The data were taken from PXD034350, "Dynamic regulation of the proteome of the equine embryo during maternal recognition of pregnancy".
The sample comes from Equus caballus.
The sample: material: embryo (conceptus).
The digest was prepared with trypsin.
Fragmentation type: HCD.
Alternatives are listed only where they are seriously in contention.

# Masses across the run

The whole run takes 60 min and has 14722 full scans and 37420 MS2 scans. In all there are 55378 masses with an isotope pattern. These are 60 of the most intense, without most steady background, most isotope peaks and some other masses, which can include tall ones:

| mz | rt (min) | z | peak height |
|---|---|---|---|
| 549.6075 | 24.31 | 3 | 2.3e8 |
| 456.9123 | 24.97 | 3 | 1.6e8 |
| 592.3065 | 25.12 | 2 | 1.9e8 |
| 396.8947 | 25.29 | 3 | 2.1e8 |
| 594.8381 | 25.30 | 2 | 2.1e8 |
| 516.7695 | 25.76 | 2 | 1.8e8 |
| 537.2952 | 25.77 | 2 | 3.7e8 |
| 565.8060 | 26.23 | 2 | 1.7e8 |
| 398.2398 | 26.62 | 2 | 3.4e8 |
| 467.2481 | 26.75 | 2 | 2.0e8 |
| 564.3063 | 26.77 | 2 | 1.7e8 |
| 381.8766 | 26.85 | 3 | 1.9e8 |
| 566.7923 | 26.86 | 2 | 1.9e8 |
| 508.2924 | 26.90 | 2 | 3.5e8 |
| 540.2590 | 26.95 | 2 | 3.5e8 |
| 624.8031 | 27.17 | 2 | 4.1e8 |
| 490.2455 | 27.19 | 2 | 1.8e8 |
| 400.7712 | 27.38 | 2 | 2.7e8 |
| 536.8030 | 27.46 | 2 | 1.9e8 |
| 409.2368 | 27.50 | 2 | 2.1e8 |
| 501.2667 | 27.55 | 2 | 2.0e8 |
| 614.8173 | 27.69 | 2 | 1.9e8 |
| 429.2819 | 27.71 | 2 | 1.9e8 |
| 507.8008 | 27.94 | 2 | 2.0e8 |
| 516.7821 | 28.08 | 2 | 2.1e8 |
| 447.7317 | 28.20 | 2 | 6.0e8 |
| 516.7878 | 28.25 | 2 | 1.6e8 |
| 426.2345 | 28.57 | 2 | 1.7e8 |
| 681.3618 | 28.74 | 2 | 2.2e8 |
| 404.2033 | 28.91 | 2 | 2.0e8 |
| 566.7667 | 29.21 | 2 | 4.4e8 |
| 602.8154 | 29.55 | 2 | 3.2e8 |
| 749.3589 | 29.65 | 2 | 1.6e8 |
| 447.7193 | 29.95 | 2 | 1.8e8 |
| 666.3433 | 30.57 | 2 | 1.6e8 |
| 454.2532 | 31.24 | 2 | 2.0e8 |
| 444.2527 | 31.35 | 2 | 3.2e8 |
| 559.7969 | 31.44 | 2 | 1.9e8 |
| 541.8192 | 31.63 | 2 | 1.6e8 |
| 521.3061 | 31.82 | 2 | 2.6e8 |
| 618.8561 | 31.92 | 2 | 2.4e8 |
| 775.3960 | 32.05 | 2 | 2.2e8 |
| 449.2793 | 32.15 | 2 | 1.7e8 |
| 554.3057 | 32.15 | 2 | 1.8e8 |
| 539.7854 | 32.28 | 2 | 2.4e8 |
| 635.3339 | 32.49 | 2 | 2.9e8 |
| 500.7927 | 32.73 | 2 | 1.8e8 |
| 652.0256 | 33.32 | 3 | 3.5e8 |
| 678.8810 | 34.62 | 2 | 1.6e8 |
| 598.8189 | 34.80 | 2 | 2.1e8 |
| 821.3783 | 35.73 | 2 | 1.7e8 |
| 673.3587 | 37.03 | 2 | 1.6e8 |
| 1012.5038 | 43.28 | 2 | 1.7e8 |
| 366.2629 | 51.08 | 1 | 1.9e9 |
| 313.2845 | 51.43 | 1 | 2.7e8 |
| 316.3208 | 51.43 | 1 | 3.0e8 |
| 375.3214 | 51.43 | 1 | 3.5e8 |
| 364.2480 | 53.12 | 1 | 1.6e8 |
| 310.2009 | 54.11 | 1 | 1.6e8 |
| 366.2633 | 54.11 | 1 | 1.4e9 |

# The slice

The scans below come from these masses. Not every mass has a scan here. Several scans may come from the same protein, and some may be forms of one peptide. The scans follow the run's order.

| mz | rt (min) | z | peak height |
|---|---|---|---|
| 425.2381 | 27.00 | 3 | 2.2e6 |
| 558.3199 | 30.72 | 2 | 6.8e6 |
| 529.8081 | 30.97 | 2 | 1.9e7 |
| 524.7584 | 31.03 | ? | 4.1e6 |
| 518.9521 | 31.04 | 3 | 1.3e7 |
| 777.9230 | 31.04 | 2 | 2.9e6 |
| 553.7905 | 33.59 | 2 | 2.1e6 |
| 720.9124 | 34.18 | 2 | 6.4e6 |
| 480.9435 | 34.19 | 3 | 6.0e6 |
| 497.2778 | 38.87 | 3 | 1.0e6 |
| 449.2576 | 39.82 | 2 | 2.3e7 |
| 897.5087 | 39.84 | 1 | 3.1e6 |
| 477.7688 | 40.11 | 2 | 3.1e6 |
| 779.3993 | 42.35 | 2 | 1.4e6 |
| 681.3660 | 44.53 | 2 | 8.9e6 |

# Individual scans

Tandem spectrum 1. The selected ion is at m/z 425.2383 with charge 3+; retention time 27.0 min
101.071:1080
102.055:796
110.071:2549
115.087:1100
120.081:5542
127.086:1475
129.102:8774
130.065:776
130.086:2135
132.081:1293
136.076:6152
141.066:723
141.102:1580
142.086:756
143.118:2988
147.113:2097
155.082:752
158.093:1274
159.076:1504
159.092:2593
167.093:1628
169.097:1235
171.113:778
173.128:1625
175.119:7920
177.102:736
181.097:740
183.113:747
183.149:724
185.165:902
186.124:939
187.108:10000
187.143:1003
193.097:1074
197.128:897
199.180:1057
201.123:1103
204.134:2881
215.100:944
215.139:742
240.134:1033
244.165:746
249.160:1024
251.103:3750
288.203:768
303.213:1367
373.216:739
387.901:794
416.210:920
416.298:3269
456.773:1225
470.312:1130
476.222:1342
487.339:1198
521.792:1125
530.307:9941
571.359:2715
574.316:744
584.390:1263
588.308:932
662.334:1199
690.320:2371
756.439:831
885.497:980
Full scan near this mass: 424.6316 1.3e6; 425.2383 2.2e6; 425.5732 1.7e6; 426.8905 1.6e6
Likeliest peptide: DVFRD(+57.02)PALKR - 90%
Labelled peaks:
m/z 175.119: y(1)
m/z 303.213: y(2)
m/z 416.298: y(3)
m/z 487.339: y(4)
m/z 584.390: y(5)
m/z 756.439: y(6)
m/z 456.773: y(7)²⁺
m/z 530.307: y(8)²⁺
m/z 215.100: b(2)
m/z 690.320: b(5)
m/z 158.093: y(1)-NH3
m/z 470.312: y(4)-NH3
m/z 521.792: y(8)-NH3²⁺
m/z 187.108: a(2)
m/z 476.222: int. FRD(+57.02)
m/z 120.081: imm. F

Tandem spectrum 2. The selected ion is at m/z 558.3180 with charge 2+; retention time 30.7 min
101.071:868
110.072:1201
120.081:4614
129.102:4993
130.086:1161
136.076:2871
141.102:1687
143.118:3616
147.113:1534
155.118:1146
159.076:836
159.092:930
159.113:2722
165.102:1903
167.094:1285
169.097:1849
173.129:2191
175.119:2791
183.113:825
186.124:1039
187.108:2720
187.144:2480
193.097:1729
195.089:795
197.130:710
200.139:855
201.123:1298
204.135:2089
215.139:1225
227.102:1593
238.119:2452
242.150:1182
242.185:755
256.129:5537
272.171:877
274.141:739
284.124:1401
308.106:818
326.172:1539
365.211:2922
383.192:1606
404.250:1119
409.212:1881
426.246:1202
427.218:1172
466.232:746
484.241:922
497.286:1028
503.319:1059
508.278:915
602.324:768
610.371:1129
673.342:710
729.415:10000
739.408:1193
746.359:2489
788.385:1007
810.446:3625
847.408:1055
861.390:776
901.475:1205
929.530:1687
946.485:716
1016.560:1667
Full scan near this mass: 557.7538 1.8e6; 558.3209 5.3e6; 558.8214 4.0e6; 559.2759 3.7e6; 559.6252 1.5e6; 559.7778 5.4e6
Likeliest peptide: not identified

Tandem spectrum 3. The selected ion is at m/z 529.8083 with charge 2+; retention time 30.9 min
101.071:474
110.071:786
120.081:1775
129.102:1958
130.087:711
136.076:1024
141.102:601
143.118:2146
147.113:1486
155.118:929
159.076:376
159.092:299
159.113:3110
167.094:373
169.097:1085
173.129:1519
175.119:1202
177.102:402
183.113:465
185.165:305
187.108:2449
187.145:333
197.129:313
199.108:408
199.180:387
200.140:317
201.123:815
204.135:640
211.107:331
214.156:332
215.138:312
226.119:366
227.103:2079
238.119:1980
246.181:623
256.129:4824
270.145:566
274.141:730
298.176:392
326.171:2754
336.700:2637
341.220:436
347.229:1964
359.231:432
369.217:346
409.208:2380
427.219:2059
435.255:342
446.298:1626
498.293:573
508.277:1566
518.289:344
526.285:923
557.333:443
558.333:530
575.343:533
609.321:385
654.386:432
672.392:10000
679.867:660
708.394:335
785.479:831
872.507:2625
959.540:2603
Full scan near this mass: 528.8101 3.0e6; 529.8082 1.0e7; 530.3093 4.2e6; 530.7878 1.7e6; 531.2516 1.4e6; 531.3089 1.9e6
Likeliest peptide: VSSLPEVTVK - 99%
Labelled peaks:
m/z 147.113: y(1)
m/z 246.181: y(2)
m/z 347.229: y(3)
m/z 446.298: y(4)
m/z 575.343: y(5)
m/z 672.392: y(6)
m/z 336.700: y(6)²⁺
m/z 785.479: y(7)
m/z 872.507: y(8)
m/z 959.540: y(9)
m/z 187.108: b(2)
m/z 274.141: b(3)
m/z 129.102: y(1)-H2O
m/z 130.087: y(1)-NH3
m/z 557.333: y(5)-H2O
m/z 654.386: y(6)-H2O
m/z 169.097: b(2)-H2O
m/z 256.129: b(3)-H2O
m/z 369.217: b(4)-H2O
m/z 159.113: a(2)
m/z 173.129: int. SL-CO
m/z 183.113: int. SL-H2O
m/z 199.108: int. PE-CO
m/z 201.123: int. SL
m/z 227.103: int. PE
m/z 298.176: int. SLP
m/z 326.171: int. PEV
m/z 427.219: int. SLPE
m/z 526.285: int. PEVTV

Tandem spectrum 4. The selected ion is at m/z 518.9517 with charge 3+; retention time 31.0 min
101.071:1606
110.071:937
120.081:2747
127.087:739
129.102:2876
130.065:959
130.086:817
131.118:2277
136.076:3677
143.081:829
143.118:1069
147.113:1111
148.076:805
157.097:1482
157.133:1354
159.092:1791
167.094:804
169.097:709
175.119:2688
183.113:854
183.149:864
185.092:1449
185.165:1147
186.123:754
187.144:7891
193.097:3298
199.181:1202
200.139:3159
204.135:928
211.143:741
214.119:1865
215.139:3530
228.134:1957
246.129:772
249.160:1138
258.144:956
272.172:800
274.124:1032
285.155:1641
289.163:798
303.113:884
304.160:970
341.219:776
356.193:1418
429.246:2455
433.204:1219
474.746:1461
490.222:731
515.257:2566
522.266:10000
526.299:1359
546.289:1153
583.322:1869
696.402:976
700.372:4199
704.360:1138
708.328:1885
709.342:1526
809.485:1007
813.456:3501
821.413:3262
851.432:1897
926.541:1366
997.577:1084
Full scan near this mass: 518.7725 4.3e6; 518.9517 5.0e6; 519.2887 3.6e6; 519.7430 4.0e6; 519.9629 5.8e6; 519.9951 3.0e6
Likeliest peptide: LC(+57.02)AAAAAILGKPENR - 99%
Labelled peaks:
m/z 175.119: y(1)
m/z 289.163: y(2)
m/z 515.257: y(4)
m/z 700.372: y(6)
m/z 813.456: y(7)
m/z 926.541: y(8)
m/z 997.577: y(9)
m/z 274.124: b(2)
m/z 526.299: y(10)-NH3²⁺
m/z 246.129: a(2)

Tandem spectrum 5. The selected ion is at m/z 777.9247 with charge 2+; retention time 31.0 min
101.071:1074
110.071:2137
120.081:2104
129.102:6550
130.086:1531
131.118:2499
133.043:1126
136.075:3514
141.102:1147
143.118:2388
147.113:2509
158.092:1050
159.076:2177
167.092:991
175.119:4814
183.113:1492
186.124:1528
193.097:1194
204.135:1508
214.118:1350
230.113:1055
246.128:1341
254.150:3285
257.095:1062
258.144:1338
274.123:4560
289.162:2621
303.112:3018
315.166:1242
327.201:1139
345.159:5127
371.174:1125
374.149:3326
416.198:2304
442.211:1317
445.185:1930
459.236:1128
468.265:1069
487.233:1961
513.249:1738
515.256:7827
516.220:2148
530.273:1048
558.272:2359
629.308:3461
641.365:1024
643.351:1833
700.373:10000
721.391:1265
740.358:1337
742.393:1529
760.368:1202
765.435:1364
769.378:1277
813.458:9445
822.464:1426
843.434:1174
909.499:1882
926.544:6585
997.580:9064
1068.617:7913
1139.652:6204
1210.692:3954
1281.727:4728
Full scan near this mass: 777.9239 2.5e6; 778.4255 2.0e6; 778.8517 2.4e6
The same neutral mass as scan 4, at another charge and at about the same time. The peaks in common include that scan's b(2), y(1), y(2), y(4), y(6), y(7), y(8) and y(9).
Likeliest peptide: LC(+57.02)AAAAAILGKPENR - 99%
Labelled peaks:
m/z 175.119: y(1)
m/z 289.162: y(2)
m/z 515.256: y(4)
m/z 643.351: y(5)
m/z 700.373: y(6)
m/z 813.458: y(7)
m/z 926.544: y(8)
m/z 997.580: y(9)
m/z 1068.617: y(10)
m/z 1139.652: y(11)
m/z 1210.692: y(12)
m/z 1281.727: y(13)
m/z 641.365: y(13)²⁺
m/z 274.123: b(2)
m/z 345.159: b(3)
m/z 416.198: b(4)
m/z 487.233: b(5)
m/z 558.272: b(6)
m/z 629.308: b(7)
m/z 742.393: b(8)
m/z 158.092: y(1)-NH3
m/z 246.128: a(2)
m/z 459.236: a(5)
m/z 530.273: a(6)
m/z 186.124: int. GK
m/z 214.118: int. AAA
m/z 303.112: int. C(+57.02)AA
m/z 327.201: int. AAAI
m/z 374.149: int. C(+57.02)AAA
m/z 133.043: imm. C(cam)

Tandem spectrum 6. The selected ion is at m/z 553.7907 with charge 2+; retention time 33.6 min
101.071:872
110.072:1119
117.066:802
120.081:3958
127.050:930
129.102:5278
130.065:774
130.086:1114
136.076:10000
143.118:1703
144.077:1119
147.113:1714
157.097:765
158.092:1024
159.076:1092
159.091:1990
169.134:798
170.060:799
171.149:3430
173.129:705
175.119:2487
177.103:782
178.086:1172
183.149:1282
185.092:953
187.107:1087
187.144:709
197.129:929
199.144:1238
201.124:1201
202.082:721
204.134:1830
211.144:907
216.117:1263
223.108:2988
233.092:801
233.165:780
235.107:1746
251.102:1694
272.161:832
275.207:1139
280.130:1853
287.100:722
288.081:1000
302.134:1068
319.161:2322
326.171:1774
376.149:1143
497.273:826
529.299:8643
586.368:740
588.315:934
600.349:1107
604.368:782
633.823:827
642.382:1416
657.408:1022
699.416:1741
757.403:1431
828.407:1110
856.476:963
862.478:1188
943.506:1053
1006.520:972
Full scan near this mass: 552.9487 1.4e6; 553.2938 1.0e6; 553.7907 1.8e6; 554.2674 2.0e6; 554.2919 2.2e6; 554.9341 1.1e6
Likeliest peptide: YSVDIPLD(+57.02)K - 75%
Labelled peaks:
m/z 147.113: y(1)
m/z 319.161: y(2)
m/z 529.299: y(4)
m/z 642.382: y(5)
m/z 757.403: y(6)
m/z 856.476: y(7)
m/z 943.506: y(8)
m/z 251.102: b(2)
m/z 129.102: y(1)-H2O
m/z 130.086: y(1)-NH3
m/z 302.134: y(2)-NH3
m/z 233.092: b(2)-H2O
m/z 223.108: a(2)
m/z 326.171: int. DIP
m/z 136.076: imm. Y

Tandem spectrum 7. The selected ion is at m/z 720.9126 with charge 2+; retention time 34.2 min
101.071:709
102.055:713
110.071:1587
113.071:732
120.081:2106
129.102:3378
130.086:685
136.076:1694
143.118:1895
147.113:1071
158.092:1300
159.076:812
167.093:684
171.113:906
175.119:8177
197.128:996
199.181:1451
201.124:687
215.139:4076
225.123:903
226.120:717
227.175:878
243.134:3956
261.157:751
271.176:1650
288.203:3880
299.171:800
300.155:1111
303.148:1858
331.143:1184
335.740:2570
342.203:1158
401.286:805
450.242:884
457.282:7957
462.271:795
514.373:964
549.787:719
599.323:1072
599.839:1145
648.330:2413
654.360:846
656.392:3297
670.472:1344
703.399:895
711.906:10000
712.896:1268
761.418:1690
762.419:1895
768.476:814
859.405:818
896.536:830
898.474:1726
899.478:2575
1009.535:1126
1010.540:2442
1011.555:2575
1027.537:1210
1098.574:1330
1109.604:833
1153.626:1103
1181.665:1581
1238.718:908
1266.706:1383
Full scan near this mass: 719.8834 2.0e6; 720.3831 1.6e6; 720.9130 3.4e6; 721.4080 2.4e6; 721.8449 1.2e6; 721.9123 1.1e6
Likeliest peptide: ELGLDQDRIIIR - 99%
Labelled peaks:
m/z 175.119: y(1)
m/z 288.203: y(2)
m/z 401.286: y(3)
m/z 514.373: y(4)
m/z 670.472: y(5)
m/z 457.282: y(7)²⁺
m/z 656.392: y(11)²⁺
m/z 243.134: b(2)
m/z 300.155: b(3)
m/z 1153.626: b(10)
m/z 1266.706: b(11)
m/z 158.092: y(1)-NH3
m/z 271.176: y(2)-NH3
m/z 768.476: y(6)-NH3
m/z 896.536: y(7)-NH3
m/z 1011.555: y(8)-NH3
m/z 1181.665: y(10)-NH3
m/z 225.123: b(2)-H2O
m/z 102.055: a(1)
m/z 215.139: a(2)
m/z 1238.718: a(11)
m/z 711.906: prec-H2O²⁺
m/z 143.118: int. LG-CO
m/z 171.113: int. LG
m/z 199.181: int. II-CO
m/z 227.175: int. II
m/z 101.071: imm. Q

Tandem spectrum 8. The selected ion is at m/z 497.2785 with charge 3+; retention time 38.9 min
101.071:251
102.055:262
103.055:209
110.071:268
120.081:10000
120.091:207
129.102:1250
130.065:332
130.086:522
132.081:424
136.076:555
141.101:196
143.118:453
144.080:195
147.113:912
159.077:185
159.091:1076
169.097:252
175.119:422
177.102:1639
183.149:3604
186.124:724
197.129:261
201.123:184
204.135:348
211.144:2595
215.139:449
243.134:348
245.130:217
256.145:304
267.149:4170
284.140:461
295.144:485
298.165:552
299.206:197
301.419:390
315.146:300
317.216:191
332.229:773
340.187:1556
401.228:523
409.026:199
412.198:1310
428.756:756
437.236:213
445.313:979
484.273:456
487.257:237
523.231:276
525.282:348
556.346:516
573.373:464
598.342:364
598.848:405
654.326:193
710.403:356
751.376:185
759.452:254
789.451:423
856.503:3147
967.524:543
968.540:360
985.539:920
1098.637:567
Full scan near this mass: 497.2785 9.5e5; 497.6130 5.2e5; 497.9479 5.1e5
Likeliest peptide: FFPLEPWQIGKK - 98%
Labelled peaks:
m/z 147.113: y(1)
m/z 332.229: y(3)
m/z 445.313: y(4)
m/z 573.373: y(5)
m/z 759.452: y(6)
m/z 856.503: y(7)
m/z 428.756: y(7)²⁺
m/z 985.539: y(8)
m/z 1098.637: y(9)
m/z 598.342: y(10)²⁺
m/z 295.144: b(2)
m/z 129.102: y(1)-H2O
m/z 130.086: y(1)-NH3
m/z 556.346: y(5)-NH3
m/z 484.273: y(8)-H2O²⁺
m/z 267.149: a(2)
m/z 183.149: int. PL-CO
m/z 186.124: int. GK
m/z 211.144: int. PL
m/z 215.139: int. LE-CO
m/z 243.134: int. LE
m/z 245.130: int. FP
m/z 256.145: int. PW-CO
m/z 284.140: int. PW
m/z 299.206: int. IGK
m/z 315.146: int. WQ
m/z 340.187: int. PLE
m/z 412.198: int. PWQ
m/z 437.236: int. PLEP
m/z 487.257: int. FPLE
m/z 525.282: int. PWQI
m/z 710.403: int. PWQIGK
m/z 751.376: int. PLEPWQ
m/z 101.071: imm. Q
m/z 102.055: imm. E
m/z 120.081: imm. F
m/z 159.091: imm. W
m/z 598.848: y(10)²⁺ isotope

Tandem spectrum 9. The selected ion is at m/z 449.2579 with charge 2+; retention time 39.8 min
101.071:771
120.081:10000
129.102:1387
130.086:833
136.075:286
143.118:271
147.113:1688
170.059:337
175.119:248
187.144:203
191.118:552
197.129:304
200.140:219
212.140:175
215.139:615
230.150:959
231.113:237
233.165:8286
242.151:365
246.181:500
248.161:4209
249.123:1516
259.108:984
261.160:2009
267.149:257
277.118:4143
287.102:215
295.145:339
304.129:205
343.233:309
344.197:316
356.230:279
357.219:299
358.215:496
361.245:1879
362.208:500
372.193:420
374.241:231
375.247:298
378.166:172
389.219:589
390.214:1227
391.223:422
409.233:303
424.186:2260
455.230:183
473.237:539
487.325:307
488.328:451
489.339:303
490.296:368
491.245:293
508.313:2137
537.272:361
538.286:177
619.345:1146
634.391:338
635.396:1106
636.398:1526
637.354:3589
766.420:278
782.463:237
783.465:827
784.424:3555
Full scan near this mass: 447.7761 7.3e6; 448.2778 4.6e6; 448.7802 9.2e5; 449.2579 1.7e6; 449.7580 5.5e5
Likeliest peptide: LFEFLTK - 99%
Labelled peaks:
m/z 147.113: y(1)
m/z 248.161: y(2)
m/z 361.245: y(3)
m/z 508.313: y(4)
m/z 637.354: y(5)
m/z 784.424: y(6)
m/z 261.160: b(2)
m/z 537.272: b(4)
m/z 129.102: y(1)-H2O
m/z 130.086: y(1)-NH3
m/z 230.150: y(2)-H2O
m/z 343.233: y(3)-H2O
m/z 619.345: y(5)-H2O
m/z 766.420: y(6)-H2O
m/z 372.193: b(3)-H2O
m/z 233.165: a(2)
m/z 362.208: a(3)
m/z 187.144: int. LT-CO
m/z 197.129: int. LT-H2O
m/z 215.139: int. LT
m/z 249.123: int. FE-CO
m/z 259.108: int. FE-H2O
m/z 277.118: int. FE
m/z 424.186: int. FEF
m/z 120.081: imm. F

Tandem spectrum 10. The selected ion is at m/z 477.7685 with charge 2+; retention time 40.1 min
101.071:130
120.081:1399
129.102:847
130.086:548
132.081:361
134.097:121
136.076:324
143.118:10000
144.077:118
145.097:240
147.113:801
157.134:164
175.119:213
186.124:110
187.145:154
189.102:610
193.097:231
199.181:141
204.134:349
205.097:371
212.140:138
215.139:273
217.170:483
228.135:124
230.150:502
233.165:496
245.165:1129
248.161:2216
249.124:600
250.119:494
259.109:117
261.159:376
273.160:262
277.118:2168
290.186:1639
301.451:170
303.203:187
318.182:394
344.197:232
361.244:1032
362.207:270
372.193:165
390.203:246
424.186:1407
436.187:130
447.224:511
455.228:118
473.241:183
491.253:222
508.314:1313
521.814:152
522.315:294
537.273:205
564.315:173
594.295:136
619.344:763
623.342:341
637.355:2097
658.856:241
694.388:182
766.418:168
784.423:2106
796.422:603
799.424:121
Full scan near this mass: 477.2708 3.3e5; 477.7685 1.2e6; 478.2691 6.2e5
Compared with scan 9, this peptide measures about 57.02 Da heavier. The peaks in common include scan 9's y(1), y(2), y(3), y(4), y(5) and y(6). Moved by the same mass: that scan's b(2) to 318.182, b(4) to 594.295.
Likeliest peptide: (+57.02)-LFEFLTK - 85%
Labelled peaks:
m/z 147.113: y(1)
m/z 248.161: y(2)
m/z 361.244: y(3)
m/z 508.314: y(4)
m/z 637.355: y(5)
m/z 784.423: y(6)
m/z 318.182: b(2)
m/z 447.224: b(3)
m/z 594.295: b(4)
m/z 129.102: y(1)-H2O
m/z 130.086: y(1)-NH3
m/z 230.150: y(2)-H2O
m/z 619.344: y(5)-H2O
m/z 766.418: y(6)-H2O
m/z 143.118: a(1)
m/z 290.186: a(2)
m/z 187.145: int. LT-CO
m/z 215.139: int. LT
m/z 233.165: int. FL-CO
m/z 249.124: int. FE-CO
m/z 259.109: int. FE-H2O
m/z 261.159: int. FL
m/z 277.118: int. FE
m/z 344.197: int. FLT-H2O
m/z 362.207: int. FLT
m/z 372.193: int. EFL-H2O
m/z 390.203: int. EFL
m/z 424.186: int. FEF
m/z 491.253: int. EFLT
m/z 537.273: int. FEFL
m/z 120.081: imm. F

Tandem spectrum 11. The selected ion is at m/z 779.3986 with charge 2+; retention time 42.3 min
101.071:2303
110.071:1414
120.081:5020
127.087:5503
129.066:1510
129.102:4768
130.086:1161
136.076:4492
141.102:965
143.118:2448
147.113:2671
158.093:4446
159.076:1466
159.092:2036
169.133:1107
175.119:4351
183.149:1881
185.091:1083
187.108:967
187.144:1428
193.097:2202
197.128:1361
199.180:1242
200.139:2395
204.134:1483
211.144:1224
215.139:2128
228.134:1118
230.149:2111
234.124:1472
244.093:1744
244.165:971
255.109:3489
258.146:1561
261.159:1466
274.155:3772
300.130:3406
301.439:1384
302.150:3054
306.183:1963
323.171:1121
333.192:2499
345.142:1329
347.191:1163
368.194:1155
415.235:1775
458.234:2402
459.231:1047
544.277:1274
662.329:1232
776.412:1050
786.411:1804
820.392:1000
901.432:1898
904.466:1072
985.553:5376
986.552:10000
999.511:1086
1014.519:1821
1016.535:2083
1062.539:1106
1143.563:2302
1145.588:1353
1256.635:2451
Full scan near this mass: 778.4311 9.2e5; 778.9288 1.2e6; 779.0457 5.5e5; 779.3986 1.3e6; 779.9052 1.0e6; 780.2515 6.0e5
Likeliest peptide: (+57.02)-PFLELDTNLPADR - 70%
Labelled peaks:
m/z 175.119: y(1)
m/z 458.234: y(4)
m/z 786.411: y(7)
m/z 901.432: y(8)
m/z 1014.519: y(9)
m/z 1143.563: y(10)
m/z 1256.635: y(11)
m/z 302.150: b(2)
m/z 415.235: b(3)
m/z 544.277: b(4)
m/z 158.093: y(1)-NH3
m/z 127.087: a(1)
m/z 274.155: a(2)
m/z 120.081: imm. F

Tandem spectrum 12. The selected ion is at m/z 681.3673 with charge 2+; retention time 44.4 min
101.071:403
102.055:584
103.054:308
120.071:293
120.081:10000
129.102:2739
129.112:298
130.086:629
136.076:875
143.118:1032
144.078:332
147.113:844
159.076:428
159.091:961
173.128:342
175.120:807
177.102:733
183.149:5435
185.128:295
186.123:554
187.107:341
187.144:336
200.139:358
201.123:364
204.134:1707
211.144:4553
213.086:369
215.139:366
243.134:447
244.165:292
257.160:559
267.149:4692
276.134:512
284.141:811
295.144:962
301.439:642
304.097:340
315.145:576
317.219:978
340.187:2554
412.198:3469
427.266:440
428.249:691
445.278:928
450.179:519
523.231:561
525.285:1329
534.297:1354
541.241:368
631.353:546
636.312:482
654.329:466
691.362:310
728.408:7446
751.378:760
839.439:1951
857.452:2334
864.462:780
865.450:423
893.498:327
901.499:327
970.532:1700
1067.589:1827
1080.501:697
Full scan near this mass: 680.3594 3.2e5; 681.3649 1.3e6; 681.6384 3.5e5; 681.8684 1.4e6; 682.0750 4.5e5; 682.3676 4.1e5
Compared with scan 8, the neutral mass is about 128.09 Da lighter. Recurring here: scan 8's b(2) and y(1). Moved by the same mass: that scan's y(3) to 204.134 (y(2) here), y(4) to 317.219 (y(3) here), y(5) to 445.278 (y(4) here), y(6) to 631.353 (y(5) here), y(7) to 728.408 (y(6) here).
Likeliest peptide: FFPLEPWQIGK - 99%
Labelled peaks:
m/z 147.113: y(1)
m/z 204.134: y(2)
m/z 317.219: y(3)
m/z 445.278: y(4)
m/z 631.353: y(5)
m/z 728.408: y(6)
m/z 857.452: y(7)
m/z 970.532: y(8)
m/z 1067.589: y(9)
m/z 534.297: y(9)²⁺
m/z 295.144: b(2)
m/z 129.102: y(1)-H2O
m/z 130.086: y(1)-NH3
m/z 186.123: y(2)-H2O
m/z 187.107: y(2)-NH3
m/z 427.266: y(4)-H2O
m/z 428.249: y(4)-NH3
m/z 839.439: y(7)-H2O
m/z 267.149: a(2)
m/z 183.149: int. PL-CO
m/z 211.144: int. PL
m/z 215.139: int. LE-CO
m/z 243.134: int. LE
m/z 284.141: int. PW
m/z 315.145: int. WQ
m/z 340.187: int. PLE
m/z 412.198: int. PWQ
m/z 525.285: int. PWQI
m/z 541.241: int. EPWQ
m/z 751.378: int. PLEPWQ
m/z 101.071: imm. Q
m/z 102.055: imm. E
m/z 120.081: imm. F
m/z 159.091: imm. W

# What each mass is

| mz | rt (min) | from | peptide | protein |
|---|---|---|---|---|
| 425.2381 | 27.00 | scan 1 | DVFRD(+57.02)PALKR | RPL27 |
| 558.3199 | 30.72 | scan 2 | unknown | - |
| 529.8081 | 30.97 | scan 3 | VSSLPEVTVK | CTSD |
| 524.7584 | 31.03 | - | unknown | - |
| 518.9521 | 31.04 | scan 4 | LC(+57.02)AAAAAILGKPENR | DDT |
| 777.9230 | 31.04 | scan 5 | LC(+57.02)AAAAAILGKPENR | DDT |
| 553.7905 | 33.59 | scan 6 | YSVDIPLD(+57.02)K (uncertain) | RPL27, if the peptide is right |
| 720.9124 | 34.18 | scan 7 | ELGLDQDRIIIR | DDT |
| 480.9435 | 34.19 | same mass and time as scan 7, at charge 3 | ELGLDQDRIIIR | DDT |
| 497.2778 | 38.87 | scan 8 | FFPLEPWQIGKK | DDT |
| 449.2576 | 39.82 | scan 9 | LFEFLTK | DDT |
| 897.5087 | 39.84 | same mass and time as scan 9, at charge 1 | LFEFLTK | DDT |
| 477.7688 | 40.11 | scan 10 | (+57.02)-LFEFLTK | DDT |
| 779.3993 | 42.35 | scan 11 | (+57.02)-PFLELDTNLPADR (uncertain) | DDT, if the peptide is right |
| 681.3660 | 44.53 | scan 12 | FFPLEPWQIGK | DDT |

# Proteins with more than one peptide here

- Scans 4, 5, 7, 8, 9, 10 and 12: 5 peptides of D-dopachrome decarboxylase (DDT, F6VPI8). These scans cover residues 23-37 and 81-111 of its 118 residues. Scan 11 may belong here too.